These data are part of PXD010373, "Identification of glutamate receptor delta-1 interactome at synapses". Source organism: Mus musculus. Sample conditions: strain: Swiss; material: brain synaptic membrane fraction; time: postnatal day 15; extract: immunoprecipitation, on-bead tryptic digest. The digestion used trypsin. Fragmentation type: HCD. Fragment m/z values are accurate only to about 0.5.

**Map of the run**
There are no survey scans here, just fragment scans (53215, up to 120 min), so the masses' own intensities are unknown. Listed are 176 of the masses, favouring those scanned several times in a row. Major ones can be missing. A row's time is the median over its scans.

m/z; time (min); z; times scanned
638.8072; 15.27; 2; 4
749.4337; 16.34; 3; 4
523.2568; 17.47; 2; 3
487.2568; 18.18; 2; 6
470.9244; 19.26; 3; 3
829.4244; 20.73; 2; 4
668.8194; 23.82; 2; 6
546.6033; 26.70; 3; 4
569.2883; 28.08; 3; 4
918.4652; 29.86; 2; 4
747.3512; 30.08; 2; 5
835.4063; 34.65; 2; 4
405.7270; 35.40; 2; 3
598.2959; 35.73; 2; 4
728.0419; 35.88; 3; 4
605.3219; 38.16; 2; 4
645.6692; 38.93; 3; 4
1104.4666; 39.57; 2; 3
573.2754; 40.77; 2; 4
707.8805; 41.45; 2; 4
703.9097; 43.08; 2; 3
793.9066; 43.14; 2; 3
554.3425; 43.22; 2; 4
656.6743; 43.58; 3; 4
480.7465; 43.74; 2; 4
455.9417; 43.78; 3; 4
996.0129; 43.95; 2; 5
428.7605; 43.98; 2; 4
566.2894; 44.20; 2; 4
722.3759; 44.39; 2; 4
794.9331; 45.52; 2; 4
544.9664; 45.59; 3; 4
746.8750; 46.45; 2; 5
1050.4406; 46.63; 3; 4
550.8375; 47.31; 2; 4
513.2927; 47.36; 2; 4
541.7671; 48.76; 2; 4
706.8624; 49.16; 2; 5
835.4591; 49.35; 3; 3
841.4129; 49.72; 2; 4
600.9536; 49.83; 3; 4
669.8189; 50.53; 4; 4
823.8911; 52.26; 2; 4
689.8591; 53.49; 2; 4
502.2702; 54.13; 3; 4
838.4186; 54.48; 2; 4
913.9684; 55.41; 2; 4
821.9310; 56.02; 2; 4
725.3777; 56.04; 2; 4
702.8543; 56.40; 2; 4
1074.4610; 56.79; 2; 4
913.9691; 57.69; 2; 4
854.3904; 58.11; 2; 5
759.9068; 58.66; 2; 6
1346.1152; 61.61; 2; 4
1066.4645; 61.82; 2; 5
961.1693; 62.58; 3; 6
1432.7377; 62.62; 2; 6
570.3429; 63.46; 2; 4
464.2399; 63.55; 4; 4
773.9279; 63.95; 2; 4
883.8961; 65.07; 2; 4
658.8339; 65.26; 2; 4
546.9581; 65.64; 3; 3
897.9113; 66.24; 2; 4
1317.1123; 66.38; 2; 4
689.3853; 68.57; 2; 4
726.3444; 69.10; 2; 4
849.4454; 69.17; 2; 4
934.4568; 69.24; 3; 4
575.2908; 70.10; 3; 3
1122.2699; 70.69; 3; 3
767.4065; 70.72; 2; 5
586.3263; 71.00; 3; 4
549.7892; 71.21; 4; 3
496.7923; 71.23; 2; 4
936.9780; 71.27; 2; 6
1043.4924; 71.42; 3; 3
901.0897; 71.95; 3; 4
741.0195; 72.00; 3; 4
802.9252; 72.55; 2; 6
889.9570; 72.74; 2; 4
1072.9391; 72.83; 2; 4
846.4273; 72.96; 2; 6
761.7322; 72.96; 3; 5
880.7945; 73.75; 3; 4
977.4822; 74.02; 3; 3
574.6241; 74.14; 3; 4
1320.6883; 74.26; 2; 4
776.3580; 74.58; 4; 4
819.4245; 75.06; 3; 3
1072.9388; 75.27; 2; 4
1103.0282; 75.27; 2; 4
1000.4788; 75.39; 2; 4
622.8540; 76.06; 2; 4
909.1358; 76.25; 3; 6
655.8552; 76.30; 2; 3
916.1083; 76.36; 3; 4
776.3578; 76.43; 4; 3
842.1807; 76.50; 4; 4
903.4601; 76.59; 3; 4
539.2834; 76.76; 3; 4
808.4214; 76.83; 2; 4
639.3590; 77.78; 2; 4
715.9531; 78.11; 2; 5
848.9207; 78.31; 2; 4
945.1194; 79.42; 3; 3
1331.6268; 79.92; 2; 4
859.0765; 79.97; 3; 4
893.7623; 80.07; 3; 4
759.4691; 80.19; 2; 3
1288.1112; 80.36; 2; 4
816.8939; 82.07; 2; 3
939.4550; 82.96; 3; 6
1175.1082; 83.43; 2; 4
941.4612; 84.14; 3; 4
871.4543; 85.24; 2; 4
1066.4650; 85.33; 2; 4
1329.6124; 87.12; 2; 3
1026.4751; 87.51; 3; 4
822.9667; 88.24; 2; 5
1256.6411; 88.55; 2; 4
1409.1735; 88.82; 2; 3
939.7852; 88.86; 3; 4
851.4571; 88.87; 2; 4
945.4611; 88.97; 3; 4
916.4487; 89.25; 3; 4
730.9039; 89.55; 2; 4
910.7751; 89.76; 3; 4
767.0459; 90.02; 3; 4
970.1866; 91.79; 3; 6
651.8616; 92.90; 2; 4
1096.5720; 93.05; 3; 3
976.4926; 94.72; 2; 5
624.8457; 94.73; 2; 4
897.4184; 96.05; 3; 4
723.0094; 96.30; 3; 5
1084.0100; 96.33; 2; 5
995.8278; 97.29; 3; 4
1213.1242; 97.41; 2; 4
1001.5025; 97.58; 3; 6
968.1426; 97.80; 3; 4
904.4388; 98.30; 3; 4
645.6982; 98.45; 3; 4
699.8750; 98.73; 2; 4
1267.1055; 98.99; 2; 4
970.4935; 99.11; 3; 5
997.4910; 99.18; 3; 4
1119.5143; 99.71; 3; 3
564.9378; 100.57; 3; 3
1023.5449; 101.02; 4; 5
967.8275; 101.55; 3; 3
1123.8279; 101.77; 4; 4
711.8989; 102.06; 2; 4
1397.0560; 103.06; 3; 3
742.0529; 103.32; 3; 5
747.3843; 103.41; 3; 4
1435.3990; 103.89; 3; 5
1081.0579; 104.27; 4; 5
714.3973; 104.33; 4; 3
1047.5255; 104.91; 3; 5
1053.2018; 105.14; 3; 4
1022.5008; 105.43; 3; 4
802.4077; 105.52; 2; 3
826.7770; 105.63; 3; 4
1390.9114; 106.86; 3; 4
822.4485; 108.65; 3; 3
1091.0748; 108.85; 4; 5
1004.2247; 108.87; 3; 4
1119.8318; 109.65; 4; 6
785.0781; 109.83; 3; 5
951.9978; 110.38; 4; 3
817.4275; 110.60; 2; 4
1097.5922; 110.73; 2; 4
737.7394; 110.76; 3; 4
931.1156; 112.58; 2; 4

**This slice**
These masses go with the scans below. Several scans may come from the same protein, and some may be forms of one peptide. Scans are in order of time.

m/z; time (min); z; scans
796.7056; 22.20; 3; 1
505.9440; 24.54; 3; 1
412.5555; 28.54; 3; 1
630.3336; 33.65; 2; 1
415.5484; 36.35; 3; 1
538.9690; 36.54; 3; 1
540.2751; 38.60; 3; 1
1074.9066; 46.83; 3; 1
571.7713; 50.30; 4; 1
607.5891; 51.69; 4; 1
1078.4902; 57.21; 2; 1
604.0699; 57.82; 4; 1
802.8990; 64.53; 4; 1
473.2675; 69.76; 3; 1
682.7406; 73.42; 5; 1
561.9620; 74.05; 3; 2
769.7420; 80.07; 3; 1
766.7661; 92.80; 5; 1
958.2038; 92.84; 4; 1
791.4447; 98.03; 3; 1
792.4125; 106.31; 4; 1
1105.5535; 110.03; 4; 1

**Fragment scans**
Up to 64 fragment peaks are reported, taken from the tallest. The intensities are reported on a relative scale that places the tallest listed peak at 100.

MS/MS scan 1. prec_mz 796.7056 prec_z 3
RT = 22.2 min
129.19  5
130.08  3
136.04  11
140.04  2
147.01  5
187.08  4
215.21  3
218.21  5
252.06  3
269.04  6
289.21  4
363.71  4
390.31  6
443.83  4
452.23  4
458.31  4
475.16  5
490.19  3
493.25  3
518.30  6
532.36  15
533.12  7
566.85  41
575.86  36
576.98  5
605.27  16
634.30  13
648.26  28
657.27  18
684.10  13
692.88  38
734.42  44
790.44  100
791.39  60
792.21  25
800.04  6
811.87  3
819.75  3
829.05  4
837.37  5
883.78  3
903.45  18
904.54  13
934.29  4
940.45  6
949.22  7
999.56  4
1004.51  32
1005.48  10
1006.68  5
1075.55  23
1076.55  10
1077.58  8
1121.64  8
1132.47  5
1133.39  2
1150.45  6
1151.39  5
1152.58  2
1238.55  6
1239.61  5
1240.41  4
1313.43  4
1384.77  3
Candidate sequences:
- MHSHPSASNNSYATLGQSQTAAK | 0.99
Protein: Protein shisa-6 (Shisa6, Q3UH99)
Ion assignments: 136.04 is Y immonium, 147.01 is y1, 218.21 is y2, 269.04 is b2, 289.21 is y3, 390.31 is y4, 452.23 is y9(2+), 493.25 is b4, 518.30 is y5, 532.36 is b10(2+), 566.85 is b11-18(2+), 575.86 is b11(2+), 605.27 is y6, 648.26 is b12-18(2+), 657.27 is b12(2+), 684.10 is b13-18(2+) or b13-17(2+), 692.88 is b13(2+), 734.42 is b14-18(2+), 790.44 is y8, 791.39 is y8 isotope, 800.04 is b15(2+), 811.87 is y16-18(2+), 903.45 is y9, 904.54 is y9 isotope, 1004.51 is y10, 1005.48 is y10 isotope, 1075.55 is y11, 1076.55 is y11 isotope, 1121.64 is b22(2+), 1132.47 is b11-18, 1150.45 is b11, 1151.39 is b11 isotope, 1238.55 is y12, 1239.61 is y12 isotope, 1313.43 is b12

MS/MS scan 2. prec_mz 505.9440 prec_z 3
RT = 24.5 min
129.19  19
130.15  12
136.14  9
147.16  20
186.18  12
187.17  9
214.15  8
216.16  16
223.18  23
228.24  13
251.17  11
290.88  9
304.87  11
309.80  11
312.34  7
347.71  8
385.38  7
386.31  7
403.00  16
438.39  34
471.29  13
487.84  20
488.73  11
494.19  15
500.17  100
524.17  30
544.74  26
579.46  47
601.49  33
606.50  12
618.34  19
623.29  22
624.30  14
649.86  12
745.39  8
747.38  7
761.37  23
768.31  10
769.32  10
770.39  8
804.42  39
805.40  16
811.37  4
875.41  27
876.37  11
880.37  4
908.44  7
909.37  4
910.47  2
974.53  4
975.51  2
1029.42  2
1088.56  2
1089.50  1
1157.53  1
Candidate sequences:
- QSVLNVAGETGGKQK | 0.99
Protein: Sodium-dependent neutral amino acid transporter SLC6A17 (Slc6a17, Q8BJI1)
Ion assignments: 129.19 is y1-18 or y2-18(2+), 147.16 is y1, 216.16 is b2, 309.80 is y6(2+), 347.71 is b7-18(2+), 403.00 is y8(2+), 438.39 is y9(2+), 487.84 is y10(2+), 544.74 is y11(2+), 601.49 is y12(2+), 618.34 is y6, 623.29 is b6-18, 747.38 is y7, 804.42 is y8, 805.40 is y8 isotope, 875.41 is y9, 876.37 is y9 isotope, 880.37 is b9-18, 974.53 is y10, 975.51 is y10 isotope, 1088.56 is y11, 1089.50 is y11 isotope

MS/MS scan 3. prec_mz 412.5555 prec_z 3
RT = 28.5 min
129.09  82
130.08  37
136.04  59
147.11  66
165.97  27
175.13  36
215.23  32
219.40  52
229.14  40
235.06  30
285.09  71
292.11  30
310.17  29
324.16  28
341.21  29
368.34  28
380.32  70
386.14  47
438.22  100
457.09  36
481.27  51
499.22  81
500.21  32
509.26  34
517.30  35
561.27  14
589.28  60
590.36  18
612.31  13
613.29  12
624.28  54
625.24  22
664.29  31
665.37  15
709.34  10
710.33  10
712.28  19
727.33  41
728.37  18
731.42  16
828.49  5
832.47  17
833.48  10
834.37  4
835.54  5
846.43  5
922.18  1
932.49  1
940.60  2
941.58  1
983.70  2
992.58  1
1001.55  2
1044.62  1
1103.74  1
Candidate sequences:
- HFTILDAPGHK | 0.98
Protein: Eukaryotic peptide chain release factor GTP-binding subunit ERF3B (Gspt2, Q149F3) (or a close relative)
Ion assignments: 129.09 is y1-18, 147.11 is y1, 285.09 is b2, 324.16 is y3-17, 341.21 is y3, 386.14 is b3, 438.22 is y4, 481.27 is b4-18, 499.22 is b4, 500.21 is b4 isotope, 509.26 is y5, 612.31 is b5, 624.28 is y6, 625.24 is y6 isotope, 709.34 is b6-18, 727.33 is b6, 728.37 is b6 isotope, 832.47 is y8-18, 833.48 is y8-18 isotope

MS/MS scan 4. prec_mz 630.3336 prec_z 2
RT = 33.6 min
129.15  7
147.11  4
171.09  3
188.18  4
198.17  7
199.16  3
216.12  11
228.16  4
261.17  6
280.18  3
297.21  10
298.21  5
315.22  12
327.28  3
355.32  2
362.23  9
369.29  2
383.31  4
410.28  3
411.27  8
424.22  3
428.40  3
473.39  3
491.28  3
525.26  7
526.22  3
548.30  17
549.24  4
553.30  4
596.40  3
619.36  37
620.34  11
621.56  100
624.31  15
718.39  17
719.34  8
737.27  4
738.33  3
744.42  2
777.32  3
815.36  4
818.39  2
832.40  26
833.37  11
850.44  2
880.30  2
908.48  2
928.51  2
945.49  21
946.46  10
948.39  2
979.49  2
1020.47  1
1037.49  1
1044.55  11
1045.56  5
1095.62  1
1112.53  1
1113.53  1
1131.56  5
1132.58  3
Against scan 2, the neutral mass is about 256.16 Da lighter. Recurring here: scan 2's b2 and y1. Shifted by that mass: that scan's y6 to 362.23 (y4 here), y7 to 491.28 (y5 here), y8 to 548.30 (y6 here), y9 to 619.36 (y7 here), y10 to 718.39 (y8 here).
Candidate sequences:
- QSVLNVAGETGGK | 0.99
Protein: Sodium-dependent neutral amino acid transporter SLC6A17 (Slc6a17, Q8BJI1)
Ion assignments: 129.15 is y1-18, 147.11 is y1, 188.18 is a2, 198.17 is b2-18, 216.12 is b2, 261.17 is y3, 297.21 is b3-18, 315.22 is b3, 362.23 is y4, 410.28 is b4-18, 411.27 is b4-17, 428.40 is b4, 491.28 is y5, 525.26 is b5-17, 526.22 is b5-17 isotope, 548.30 is y6, 549.24 is y6 isotope, 619.36 is y7, 620.34 is y7 isotope, 621.56 is parent-18(2+), 624.31 is b6-17, 718.39 is y8, 719.34 is y8 isotope, 815.36 is y9-17, 832.40 is y9, 833.37 is y9 isotope, 928.51 is y10-17, 945.49 is y10, 946.46 is y10 isotope, 1044.55 is y11, 1045.56 is y11 isotope, 1095.62 is b12-18, 1131.56 is y12, 1132.58 is y12 isotope

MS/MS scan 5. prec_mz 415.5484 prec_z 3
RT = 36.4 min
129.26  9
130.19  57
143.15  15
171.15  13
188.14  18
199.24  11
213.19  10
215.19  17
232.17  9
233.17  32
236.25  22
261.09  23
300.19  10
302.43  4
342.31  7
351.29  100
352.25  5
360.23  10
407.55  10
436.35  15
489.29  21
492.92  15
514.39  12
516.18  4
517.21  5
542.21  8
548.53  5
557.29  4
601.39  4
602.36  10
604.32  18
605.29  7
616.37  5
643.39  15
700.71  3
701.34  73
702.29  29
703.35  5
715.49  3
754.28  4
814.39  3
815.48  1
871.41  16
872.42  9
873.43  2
Candidate sequences:
- MEIGLPDEKGR | 0.99
Protein: Vesicle-fusing ATPase (Nsf, P46460)
Ion assignments: 215.19 is y2-17, 232.17 is y2, 233.17 is a2, 261.09 is b2, 351.29 is y6(2+), 360.23 is y3, 407.55 is y7(2+), 436.35 is y8(2+), 489.29 is y4, 492.92 is y9(2+), 548.53 is y10-18(2+), 557.29 is y10(2+), 604.32 is y5, 605.29 is y5 isotope, 701.34 is y6, 702.29 is y6 isotope, 814.39 is y7, 815.48 is y7 isotope, 871.41 is y8, 872.42 is y8 isotope

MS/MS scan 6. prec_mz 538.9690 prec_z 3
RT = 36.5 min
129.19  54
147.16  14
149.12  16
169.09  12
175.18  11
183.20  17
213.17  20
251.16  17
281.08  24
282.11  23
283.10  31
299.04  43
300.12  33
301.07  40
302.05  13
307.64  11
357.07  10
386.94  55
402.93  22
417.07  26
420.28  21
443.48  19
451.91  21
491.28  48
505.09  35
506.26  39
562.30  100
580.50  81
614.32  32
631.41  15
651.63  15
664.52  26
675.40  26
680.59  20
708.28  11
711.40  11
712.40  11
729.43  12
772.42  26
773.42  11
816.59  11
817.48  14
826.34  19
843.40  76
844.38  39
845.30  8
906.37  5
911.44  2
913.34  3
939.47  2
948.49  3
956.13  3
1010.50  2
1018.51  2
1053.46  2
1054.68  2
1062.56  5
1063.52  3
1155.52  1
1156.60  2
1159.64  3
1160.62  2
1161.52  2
Candidate sequences:
- ARVTTLSNPLAASASR | 0.90
Protein: Isoform 2 of Myotubularin-related protein 5 (Sbf1, Q6ZPE2-2)
Ion assignments: 175.18 is y1, 386.94 is y8(2+), 420.28 is y4, 491.28 is y5, 562.30 is y6, 675.40 is y7, 711.40 is b7-18, 729.43 is b7, 772.42 is y8 or y15(2+), 843.40 is b8, 844.38 is b8 isotope

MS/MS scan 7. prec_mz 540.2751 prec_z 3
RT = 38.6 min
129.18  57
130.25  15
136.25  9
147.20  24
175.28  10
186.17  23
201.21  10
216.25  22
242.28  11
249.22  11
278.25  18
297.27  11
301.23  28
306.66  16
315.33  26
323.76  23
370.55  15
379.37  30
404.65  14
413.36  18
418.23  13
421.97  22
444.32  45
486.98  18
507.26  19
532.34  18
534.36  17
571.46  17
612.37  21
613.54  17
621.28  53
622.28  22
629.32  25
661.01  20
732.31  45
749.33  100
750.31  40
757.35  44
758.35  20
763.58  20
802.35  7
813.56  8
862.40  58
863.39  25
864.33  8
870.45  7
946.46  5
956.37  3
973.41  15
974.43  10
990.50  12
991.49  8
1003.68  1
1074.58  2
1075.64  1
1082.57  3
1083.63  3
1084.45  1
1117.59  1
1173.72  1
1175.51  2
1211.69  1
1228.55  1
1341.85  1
Candidate sequences:
- SKEVGQQLQDDLMK | 0.98
Protein: SLIT-ROBO Rho GTPase-activating protein 2 (Srgap2, Q91Z67)
Ion assignments: 129.18 is y1-18, 147.20 is y1, 216.25 is b2, 278.25 is y2, 315.33 is b6(2+), 379.37 is b7(2+), 444.32 is b4, 486.98 is y8-18(2+), 534.36 is parent-18(3+), 612.37 is b6-17, 621.28 is y5, 622.28 is y5 isotope, 629.32 is b6, 732.31 is y6-17, 749.33 is y6, 750.31 is y6 isotope, 757.35 is b7, 758.35 is b7 isotope, 862.40 is y7, 863.39 is y7 isotope, 870.45 is b8, 990.50 is y8, 991.49 is y8 isotope, 1175.51 is y10, 1228.55 is b11

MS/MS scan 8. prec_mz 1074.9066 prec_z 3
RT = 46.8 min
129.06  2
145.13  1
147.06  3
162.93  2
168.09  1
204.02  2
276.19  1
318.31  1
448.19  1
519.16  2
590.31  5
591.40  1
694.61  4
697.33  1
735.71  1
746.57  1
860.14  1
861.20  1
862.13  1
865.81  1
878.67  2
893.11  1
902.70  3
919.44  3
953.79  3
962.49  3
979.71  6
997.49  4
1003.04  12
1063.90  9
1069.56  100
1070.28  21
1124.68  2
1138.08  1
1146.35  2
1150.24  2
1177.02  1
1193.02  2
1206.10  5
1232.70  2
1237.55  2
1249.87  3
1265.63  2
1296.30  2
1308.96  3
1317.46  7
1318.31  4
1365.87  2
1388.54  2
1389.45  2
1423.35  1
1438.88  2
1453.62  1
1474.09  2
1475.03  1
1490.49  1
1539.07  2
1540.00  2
Candidate sequences: unassigned

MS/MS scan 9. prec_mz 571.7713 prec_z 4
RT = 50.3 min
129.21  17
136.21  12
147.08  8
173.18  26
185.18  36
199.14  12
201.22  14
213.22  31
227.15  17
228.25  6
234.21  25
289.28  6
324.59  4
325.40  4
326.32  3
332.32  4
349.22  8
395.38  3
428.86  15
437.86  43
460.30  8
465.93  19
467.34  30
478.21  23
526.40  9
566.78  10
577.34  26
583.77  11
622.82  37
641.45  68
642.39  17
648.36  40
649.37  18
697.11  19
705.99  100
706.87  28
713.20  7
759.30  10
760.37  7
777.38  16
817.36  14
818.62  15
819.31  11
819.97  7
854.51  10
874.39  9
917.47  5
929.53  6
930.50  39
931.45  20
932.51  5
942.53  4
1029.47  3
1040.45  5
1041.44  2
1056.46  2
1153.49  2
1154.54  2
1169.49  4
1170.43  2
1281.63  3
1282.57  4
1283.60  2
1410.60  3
Candidate sequences:
- KLLDRFDYDDEPEAVEDSK | 0.99
Protein: SR-related and CTD-associated factor 4 (Scaf4, Q7TSH6)
Ion assignments: 129.21 is y1-18, 136.21 is Y immonium, 147.08 is y1, 234.21 is y2, 289.28 is y5(2+), 349.22 is y3, 437.86 is y8(2+), 460.30 is y4-18, 478.21 is y4, 526.40 is b8(2+), 577.34 is y5, 583.77 is b9(2+), 641.45 is b10(2+), 648.36 is y6, 649.37 is y6 isotope, 697.11 is b11-18(2+), 705.99 is b11(2+), 759.30 is y7-18, 777.38 is y7, 819.31 is b13(2+), 854.51 is b14(2+), 874.39 is y8, 1281.63 is b10, 1410.60 is b11

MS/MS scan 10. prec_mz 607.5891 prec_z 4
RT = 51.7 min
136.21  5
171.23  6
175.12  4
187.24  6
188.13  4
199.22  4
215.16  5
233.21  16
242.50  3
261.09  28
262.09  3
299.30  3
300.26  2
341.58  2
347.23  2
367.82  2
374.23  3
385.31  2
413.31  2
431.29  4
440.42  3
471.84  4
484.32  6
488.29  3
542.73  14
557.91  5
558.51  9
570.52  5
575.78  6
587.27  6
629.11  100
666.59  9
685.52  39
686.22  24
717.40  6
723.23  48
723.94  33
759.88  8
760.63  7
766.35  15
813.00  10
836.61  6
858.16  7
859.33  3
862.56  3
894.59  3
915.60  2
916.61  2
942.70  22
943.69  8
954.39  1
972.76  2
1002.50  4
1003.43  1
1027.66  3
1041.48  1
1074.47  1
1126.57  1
Against scan 5, this peptide measures about 1182.70 Da heavier. Recurring here: scan 5's b2. Moved by the same mass, divided by the ion's charge: scan 5's y6(2+) to 942.70 (y16(2+) here), y8(2+) to 1027.66 (y18(2+) here).
Candidate sequences:
- MEIGLPDEKGRLQILHIHTAR | 0.99
Protein: Vesicle-fusing ATPase (Nsf, P46460)
Ion assignments: 175.12 is y1, 233.21 is a2, 261.09 is b2, 299.30 is y5(2+), 347.23 is y3, 367.82 is y6(2+), 374.23 is b3, 431.29 is b4, 484.32 is y4, 629.11 is y16(3+), 666.59 is y17(3+), 685.52 is y18(3+), 723.23 is y19(3+), 766.35 is y20(3+), 836.61 is y14(2+), 942.70 is y16(2+), 1027.66 is y18(2+)

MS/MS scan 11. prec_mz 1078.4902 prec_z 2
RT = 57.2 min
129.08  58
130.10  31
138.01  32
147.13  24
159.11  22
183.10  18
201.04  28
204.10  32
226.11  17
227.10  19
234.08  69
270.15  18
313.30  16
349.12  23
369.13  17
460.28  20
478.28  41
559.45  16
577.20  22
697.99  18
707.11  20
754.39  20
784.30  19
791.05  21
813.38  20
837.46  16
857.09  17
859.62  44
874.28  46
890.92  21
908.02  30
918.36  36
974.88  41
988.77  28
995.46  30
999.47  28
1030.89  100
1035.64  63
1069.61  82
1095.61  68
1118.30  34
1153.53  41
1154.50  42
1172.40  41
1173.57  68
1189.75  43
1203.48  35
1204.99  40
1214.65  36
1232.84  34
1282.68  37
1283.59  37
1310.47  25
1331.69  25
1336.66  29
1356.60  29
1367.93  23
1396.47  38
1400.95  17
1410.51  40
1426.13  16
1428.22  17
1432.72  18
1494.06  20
Relative to scan 9, the neutral mass is about 128.09 Da lighter. The peaks in common include scan 9's y1, y2, y3, y4, y5 and y8. Moved by the same mass: scan 9's b10 to 1153.53 (b9 here), b11 to 1282.68 (b10 here).
Candidate sequences:
- LLDRFDYDDEPEAVEDSK | 0.99
Protein: SR-related and CTD-associated factor 4 (Scaf4, Q7TSH6)
Ion assignments: 129.08 is y1-18, 147.13 is y1, 227.10 is b2, 234.08 is y2, 349.12 is y3, 460.28 is y4-18, 478.28 is y4, 577.20 is y5, 874.28 is y8, 908.02 is y15(2+), 1069.61 is parent-18(2+), 1118.30 is y10, 1153.53 is b9, 1282.68 is b10, 1283.59 is b10 isotope, 1396.47 is y12

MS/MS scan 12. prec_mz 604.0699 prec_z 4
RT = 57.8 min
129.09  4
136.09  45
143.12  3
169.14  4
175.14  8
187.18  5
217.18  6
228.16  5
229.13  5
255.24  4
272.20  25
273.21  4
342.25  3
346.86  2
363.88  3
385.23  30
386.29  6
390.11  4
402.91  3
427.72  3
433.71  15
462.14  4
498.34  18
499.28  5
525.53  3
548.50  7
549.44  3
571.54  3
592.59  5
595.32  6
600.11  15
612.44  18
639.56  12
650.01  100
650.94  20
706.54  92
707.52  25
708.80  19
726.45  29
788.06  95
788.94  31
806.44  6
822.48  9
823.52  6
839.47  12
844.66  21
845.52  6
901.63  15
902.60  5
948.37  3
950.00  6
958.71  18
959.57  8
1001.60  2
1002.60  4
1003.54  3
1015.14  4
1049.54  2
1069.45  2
Candidate sequences:
- RESRDHTTLSDIYLNNIIPR | 0.99
Protein: SLIT-ROBO Rho GTPase-activating protein 2 (Srgap2, Q91Z67)
Ion assignments: 129.09 is a1, 136.09 is Y immonium, 175.14 is y1, 187.18 is b3(2+), 255.24 is y2-17, 272.20 is y2, 363.88 is y6(2+), 385.23 is y3, 386.29 is y3 isotope, 433.71 is b11(3+), 498.34 is y4, 499.28 is y4 isotope, 612.44 is y5, 639.56 is b16(3+), 650.01 is b11(2+), 706.54 is b12(2+), 726.45 is y6, 788.06 is b13(2+), 822.48 is y7-17, 823.52 is y7-17 isotope, 839.47 is y7, 844.66 is b14(2+), 901.63 is b15(2+), 958.71 is b16(2+), 1002.60 is y8, 1003.54 is y8 isotope, 1015.14 is b17(2+)

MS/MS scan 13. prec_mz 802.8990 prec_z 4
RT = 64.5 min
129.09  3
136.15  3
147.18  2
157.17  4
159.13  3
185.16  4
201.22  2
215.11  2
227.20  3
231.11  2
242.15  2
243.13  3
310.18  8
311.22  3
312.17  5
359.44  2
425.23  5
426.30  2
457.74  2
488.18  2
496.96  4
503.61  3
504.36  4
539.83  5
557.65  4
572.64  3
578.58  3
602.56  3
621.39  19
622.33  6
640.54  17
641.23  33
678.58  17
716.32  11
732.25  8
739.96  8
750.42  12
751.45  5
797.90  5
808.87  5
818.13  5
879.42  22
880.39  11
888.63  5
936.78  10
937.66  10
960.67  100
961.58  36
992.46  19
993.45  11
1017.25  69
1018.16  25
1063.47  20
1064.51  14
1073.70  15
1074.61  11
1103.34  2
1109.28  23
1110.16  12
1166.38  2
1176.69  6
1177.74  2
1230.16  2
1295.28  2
Candidate sequences:
- VTQREHSNEHVTESVADLLALEEPVDYK | 0.99
Protein: Sodium-dependent neutral amino acid transporter SLC6A17 (Slc6a17, Q8BJI1)
Ion assignments: 129.09 is y1-18, 136.15 is Y immonium, 147.18 is y1, 201.22 is b2, 243.13 is b4(2+), 310.18 is y2, 312.17 is b3-17, 425.23 is y3, 426.30 is y3 isotope, 496.96 is y8(2+), 621.39 is y5, 622.33 is y5 isotope, 678.58 is b18(3+), 716.32 is b19(3+), 750.42 is y6, 808.87 is b14-18(2+), 818.13 is b14(2+), 879.42 is y7, 880.39 is y7 isotope, 937.66 is y17-18(2+), 960.67 is b17(2+), 992.46 is y8, 993.45 is y8 isotope, 1017.25 is b18(2+), 1063.47 is y9 or b9-18, 1073.70 is b19(2+), 1109.28 is b20(2+), 1176.69 is y10, 1177.74 is y10 isotope

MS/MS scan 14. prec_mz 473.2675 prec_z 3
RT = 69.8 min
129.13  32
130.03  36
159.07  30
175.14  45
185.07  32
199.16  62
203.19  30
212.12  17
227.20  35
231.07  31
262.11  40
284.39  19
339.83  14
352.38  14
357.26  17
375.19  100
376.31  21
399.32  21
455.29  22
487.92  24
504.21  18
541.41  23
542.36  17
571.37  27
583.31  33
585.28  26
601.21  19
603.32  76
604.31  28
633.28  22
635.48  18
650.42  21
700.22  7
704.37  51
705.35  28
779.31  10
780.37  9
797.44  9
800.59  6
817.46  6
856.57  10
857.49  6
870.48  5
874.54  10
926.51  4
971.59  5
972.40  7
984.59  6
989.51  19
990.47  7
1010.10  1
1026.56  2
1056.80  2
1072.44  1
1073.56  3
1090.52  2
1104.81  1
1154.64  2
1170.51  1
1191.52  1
Candidate sequences:
- ILTTDGLTEVISR | 0.99
Protein: Small ribosomal subunit protein bS21m (Mrps21, P58059)
Ion assignments: 175.14 is y1, 199.16 is a2, 227.20 is b2, 262.11 is y2, 357.26 is y3-18, 375.19 is y3, 376.31 is y3 isotope, 399.32 is b8-18(2+), 583.31 is b6-18, 585.28 is y5-18, 601.21 is b6, 603.32 is y5, 604.31 is y5 isotope, 704.37 is y6, 705.35 is y6 isotope, 797.44 is b8-18, 817.46 is y7, 874.54 is y8, 926.51 is b9-18, 972.40 is y9-17, 989.51 is y9, 990.47 is y9 isotope, 1073.56 is y10-17, 1090.52 is y10, 1191.52 is y11

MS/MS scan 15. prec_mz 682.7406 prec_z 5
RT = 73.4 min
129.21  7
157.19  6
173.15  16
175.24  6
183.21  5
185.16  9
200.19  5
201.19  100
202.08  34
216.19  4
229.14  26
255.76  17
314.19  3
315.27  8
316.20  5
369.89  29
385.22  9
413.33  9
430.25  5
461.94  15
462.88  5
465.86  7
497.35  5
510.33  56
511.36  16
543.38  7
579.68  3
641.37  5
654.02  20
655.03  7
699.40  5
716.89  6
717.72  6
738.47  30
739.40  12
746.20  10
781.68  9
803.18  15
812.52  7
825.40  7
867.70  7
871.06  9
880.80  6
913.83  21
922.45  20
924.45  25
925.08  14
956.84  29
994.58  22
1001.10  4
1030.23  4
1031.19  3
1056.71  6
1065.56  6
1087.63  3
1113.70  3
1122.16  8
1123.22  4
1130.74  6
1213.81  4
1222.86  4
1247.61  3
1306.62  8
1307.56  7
Candidate sequences:
- DISNLEENDETRFILSKVPSEAPSPMPTHR | 0.99
Protein: Sodium-dependent neutral amino acid transporter SLC6A17 (Slc6a17, Q8BJI1)
Ion assignments: 175.24 is y1, 201.19 is a2, 229.14 is b2, 255.76 is y4(2+), 369.89 is y6(2+), 413.33 is y3, 430.25 is b4, 461.94 is y8(2+), 497.35 is y9(2+), 510.33 is y4, 511.36 is y4 isotope, 543.38 is b5, 641.37 is y5, 654.02 is y12(2+), 738.47 is y6, 739.40 is y6 isotope, 825.40 is y7, 867.70 is y16(2+), 913.83 is y24(3+), 922.45 is y8, 924.45 is y17(2+), 956.84 is y25(3+), 1306.62 is y12, 1307.56 is y12 isotope

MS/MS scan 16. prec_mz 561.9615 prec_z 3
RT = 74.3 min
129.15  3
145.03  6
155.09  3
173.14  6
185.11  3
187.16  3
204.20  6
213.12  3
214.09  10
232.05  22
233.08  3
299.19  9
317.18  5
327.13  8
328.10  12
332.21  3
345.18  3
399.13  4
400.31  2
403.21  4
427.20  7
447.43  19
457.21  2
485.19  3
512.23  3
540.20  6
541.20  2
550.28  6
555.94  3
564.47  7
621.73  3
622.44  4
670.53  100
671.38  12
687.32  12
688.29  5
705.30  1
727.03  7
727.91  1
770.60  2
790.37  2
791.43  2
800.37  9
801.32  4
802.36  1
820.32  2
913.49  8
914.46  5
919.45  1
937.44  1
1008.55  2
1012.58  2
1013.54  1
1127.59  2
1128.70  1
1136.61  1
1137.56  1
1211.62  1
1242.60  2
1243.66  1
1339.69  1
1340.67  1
Candidate sequences: unknown

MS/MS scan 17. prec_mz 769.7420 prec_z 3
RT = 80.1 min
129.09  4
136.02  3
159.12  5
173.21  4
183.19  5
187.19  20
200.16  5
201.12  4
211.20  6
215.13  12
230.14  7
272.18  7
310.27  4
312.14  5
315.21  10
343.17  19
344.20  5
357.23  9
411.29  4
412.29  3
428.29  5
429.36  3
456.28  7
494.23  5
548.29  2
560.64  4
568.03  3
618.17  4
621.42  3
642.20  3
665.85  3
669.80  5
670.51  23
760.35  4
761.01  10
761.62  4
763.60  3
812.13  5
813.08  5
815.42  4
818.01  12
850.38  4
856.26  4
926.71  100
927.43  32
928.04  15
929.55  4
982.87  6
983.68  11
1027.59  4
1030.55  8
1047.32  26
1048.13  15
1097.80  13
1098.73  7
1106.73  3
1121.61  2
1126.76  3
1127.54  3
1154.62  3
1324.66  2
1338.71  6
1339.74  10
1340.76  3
Candidate sequences:
- ITGAIPMGELSMYTLSREPLK | 0.99
Protein: Voltage-dependent calcium channel gamma-4 subunit (Cacng4, Q9JJV4)
Ion assignments: 129.09 is y1-18, 136.02 is Y immonium, 187.19 is a2, 215.13 is b2, 272.18 is b3, 315.21 is a4, 343.17 is b4, 357.23 is y3, 428.29 is a5, 456.28 is b5, 926.71 is y16(2+), 1047.32 is y19(2+), 1097.80 is y20(2+), 1106.73 is y9, 1324.66 is y11

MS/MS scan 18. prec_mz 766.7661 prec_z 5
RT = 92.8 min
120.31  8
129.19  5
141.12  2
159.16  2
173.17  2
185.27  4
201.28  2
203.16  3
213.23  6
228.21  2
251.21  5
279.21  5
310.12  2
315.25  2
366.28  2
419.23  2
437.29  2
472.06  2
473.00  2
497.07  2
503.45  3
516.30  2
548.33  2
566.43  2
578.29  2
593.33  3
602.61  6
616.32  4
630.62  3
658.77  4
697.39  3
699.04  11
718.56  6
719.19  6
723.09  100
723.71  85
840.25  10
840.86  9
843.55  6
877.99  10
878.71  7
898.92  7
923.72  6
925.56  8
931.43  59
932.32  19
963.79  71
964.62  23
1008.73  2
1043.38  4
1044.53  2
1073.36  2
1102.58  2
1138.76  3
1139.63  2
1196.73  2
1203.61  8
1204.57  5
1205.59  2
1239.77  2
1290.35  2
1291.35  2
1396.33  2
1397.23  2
Candidate sequences:
- FMVQSMFAPPDTSDMEAVWKEAKPEDLMDSKLR | 0.90
Protein: Vesicle-associated membrane protein-associated protein B (Vapb, Q9QY76)
Ion assignments: 120.31 is F immonium, 159.16 is W immonium, 251.21 is a2, 279.21 is b2, 503.45 is y4, 593.33 is b5, 923.72 is y15(2+), 931.43 is y24(3+), 963.79 is y25(3+), 1008.73 is y17(2+), 1073.36 is y18(2+), 1138.76 is y19(2+), 1203.61 is y10, 1204.57 is y10 isotope, 1290.35 is y22(2+)

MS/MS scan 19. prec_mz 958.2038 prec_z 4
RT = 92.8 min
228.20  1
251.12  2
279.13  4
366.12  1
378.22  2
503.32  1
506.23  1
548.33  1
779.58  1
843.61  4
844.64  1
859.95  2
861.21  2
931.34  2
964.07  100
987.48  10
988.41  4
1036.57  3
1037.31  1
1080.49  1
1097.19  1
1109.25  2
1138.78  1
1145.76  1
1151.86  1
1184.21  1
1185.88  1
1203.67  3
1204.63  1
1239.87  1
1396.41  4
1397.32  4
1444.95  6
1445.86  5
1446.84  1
The same neutral mass as scan 18, in a different charge state and at about the same time. Shared peaks include that scan's b2, y10 and y24(3+).
Candidate sequences:
- FMVQSMFAPPDTSDMEAVWKEAKPEDLMDSKLR | 0.90
Protein: Vesicle-associated membrane protein-associated protein B (Vapb, Q9QY76)
Ion assignments: 251.12 is a2, 279.13 is b2, 931.34 is y24(3+), 987.48 is y26(3+), 1036.57 is y27(3+), 1203.67 is y10, 1204.63 is y10 isotope, 1396.41 is y24(2+), 1444.95 is y25(2+)

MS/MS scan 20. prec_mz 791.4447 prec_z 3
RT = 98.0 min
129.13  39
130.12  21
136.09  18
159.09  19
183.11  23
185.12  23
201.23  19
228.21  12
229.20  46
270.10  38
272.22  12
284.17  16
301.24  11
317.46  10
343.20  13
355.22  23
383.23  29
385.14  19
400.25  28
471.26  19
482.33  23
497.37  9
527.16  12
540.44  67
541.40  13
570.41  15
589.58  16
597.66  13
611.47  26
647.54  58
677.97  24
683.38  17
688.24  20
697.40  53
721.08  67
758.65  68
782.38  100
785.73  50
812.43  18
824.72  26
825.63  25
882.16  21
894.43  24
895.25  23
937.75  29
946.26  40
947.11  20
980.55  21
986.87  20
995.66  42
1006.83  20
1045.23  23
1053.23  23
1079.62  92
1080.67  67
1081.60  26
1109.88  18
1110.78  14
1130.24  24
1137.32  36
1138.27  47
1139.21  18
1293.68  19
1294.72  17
Candidate sequences: unassigned

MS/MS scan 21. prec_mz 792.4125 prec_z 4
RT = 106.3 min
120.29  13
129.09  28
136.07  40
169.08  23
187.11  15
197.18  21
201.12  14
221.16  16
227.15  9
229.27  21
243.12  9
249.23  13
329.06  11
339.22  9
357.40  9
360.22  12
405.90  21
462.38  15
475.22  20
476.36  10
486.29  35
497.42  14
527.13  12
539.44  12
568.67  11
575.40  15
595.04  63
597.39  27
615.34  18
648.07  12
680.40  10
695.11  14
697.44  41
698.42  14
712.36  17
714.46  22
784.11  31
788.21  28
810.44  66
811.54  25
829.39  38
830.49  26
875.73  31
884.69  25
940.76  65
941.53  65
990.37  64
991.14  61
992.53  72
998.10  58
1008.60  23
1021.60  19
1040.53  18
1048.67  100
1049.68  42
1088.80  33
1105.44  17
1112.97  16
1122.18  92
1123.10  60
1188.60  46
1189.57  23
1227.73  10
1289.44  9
Candidate sequences:
- DLKPENLLFTDENDNLEIKVIDFGFAR isolated at M+1 | 0.98
Protein: Ribosomal protein S6 kinase alpha-5 (Rps6ka5, Q8C050)
Ion assignments: 120.29 is F immonium, 197.18 is y3(2+), 201.12 is a2, 229.27 is b2, 339.22 is b3-18, 357.40 is b3, 405.90 is b7(2+), 462.38 is b8(2+), 527.13 is y9(2+) or b9-18(2+), 597.39 is y5, 648.07 is y11(2+), 680.40 is b6-17, 697.44 is b6, 698.42 is b6 isotope, 712.36 is y6, 810.44 is b7, 811.54 is b7 isotope, 875.73 is y15(2+), 940.76 is y16(2+), 998.10 is y17(2+) or b26(3+), 1048.67 is y18(2+), 1227.73 is b21(2+)

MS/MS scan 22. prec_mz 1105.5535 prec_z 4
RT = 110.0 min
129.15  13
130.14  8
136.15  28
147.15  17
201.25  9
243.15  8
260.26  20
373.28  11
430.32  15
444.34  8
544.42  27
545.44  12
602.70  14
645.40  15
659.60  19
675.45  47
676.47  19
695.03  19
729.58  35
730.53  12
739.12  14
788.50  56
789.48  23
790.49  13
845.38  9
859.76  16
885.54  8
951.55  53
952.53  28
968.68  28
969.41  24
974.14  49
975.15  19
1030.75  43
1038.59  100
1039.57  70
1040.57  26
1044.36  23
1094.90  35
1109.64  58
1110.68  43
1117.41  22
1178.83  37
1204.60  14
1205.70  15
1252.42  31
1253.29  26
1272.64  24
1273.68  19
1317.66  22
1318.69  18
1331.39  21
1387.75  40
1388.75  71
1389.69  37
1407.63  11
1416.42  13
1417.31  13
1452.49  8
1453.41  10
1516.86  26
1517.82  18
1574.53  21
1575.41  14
Candidate sequences:
- AESLQVTRGDFLASLENDIKPAFGTNQEDYASYIMNGIIK | 0.99
Protein: Vesicle-fusing ATPase (Nsf, P46460)
Ion assignments: 129.15 is y1-18, 136.15 is Y immonium, 147.15 is y1, 201.25 is b2 or b4(2+), 243.15 is y2-17, 260.26 is y2, 373.28 is y3, 430.32 is y4, 544.42 is y5, 545.44 is y5 isotope, 659.60 is b12(2+), 675.45 is y6, 676.47 is y6 isotope, 695.03 is b13(2+), 729.58 is b7 or b14-18(2+), 788.50 is y7, 789.48 is y7 isotope, 859.76 is b16(2+), 885.54 is b8, 951.55 is y8, 952.53 is y8 isotope, 968.68 is b27(3+), 974.14 is b18(2+), 1030.75 is b19(2+), 1038.59 is y9, 1039.57 is y9 isotope, 1094.90 is b20(2+), 1109.64 is y10, 1110.68 is y10 isotope, 1178.83 is b22(2+), 1204.60 is b11, 1252.42 is b23(2+), 1272.64 is y11, 1273.68 is y11 isotope, 1317.66 is b12, 1318.69 is b12 isotope, 1331.39 is b25(2+), 1387.75 is y12, 1388.75 is b13, 1389.69 is b13 isotope, 1416.42 is y25(2+), 1452.49 is b27(2+), 1516.86 is y13 or b28(2+), 1574.53 is b29(2+)

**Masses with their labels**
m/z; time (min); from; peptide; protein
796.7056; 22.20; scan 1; MHSHPSASNNSYATLGQSQTAAK; Shisa6
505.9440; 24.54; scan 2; QSVLNVAGETGGKQK; Slc6a17
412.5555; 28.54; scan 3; HFTILDAPGHK; Gspt2 (or a close relative)
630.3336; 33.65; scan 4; QSVLNVAGETGGK; Slc6a17
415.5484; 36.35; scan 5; MEIGLPDEKGR; Nsf
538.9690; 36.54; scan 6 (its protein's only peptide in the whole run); ARVTTLSNPLAASASR; Sbf1 (rests on one peptide)
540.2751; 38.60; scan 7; SKEVGQQLQDDLMK; Srgap2
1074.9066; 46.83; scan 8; not assigned; -
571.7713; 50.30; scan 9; KLLDRFDYDDEPEAVEDSK; Scaf4
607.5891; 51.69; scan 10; MEIGLPDEKGRLQILHIHTAR; Nsf
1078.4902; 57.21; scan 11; LLDRFDYDDEPEAVEDSK; Scaf4
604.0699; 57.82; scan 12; RESRDHTTLSDIYLNNIIPR; Srgap2
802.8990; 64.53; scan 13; VTQREHSNEHVTESVADLLALEEPVDYK; Slc6a17
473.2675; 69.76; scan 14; ILTTDGLTEVISR; Mrps21
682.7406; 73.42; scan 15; DISNLEENDETRFILSKVPSEAPSPMPTHR; Slc6a17
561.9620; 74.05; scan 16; not assigned; -
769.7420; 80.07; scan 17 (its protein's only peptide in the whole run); ITGAIPMGELSMYTLSREPLK; Cacng4 (rests on one peptide)
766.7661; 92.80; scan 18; FMVQSMFAPPDTSDMEAVWKEAKPEDLMDSKLR; Vapb
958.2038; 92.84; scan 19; FMVQSMFAPPDTSDMEAVWKEAKPEDLMDSKLR; Vapb
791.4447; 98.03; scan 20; not assigned; -
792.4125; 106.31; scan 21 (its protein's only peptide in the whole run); DLKPENLLFTDENDNLEIKVIDFGFAR isolated at M+1; Rps6ka5 (rests on one peptide)
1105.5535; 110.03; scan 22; AESLQVTRGDFLASLENDIKPAFGTNQEDYASYIMNGIIK; Nsf

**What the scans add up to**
- Scans 2, 4, 13 and 15: 4 peptides of Sodium-dependent neutral amino acid transporter SLC6A17 (Slc6a17, Q8BJI1). These scans cover residues 7-49 and 663-692 of its 727 residues.
- Scans 5, 10 and 22: 3 peptides of Vesicle-fusing ATPase (Nsf, P46460). These scans cover residues 393-413 and 470-509 of its 744 residues.
- Scans 7 and 12: 2 peptides of SLIT-ROBO Rho GTPase-activating protein 2 (Srgap2, Q91Z67). These scans cover residues 108-127 and 142-155 of its 1071 residues.
- Scans 9 and 11: 2 peptides of SR-related and CTD-associated factor 4 (Scaf4, Q7TSH6). These scans cover residues 250-268 of its 1183 residues.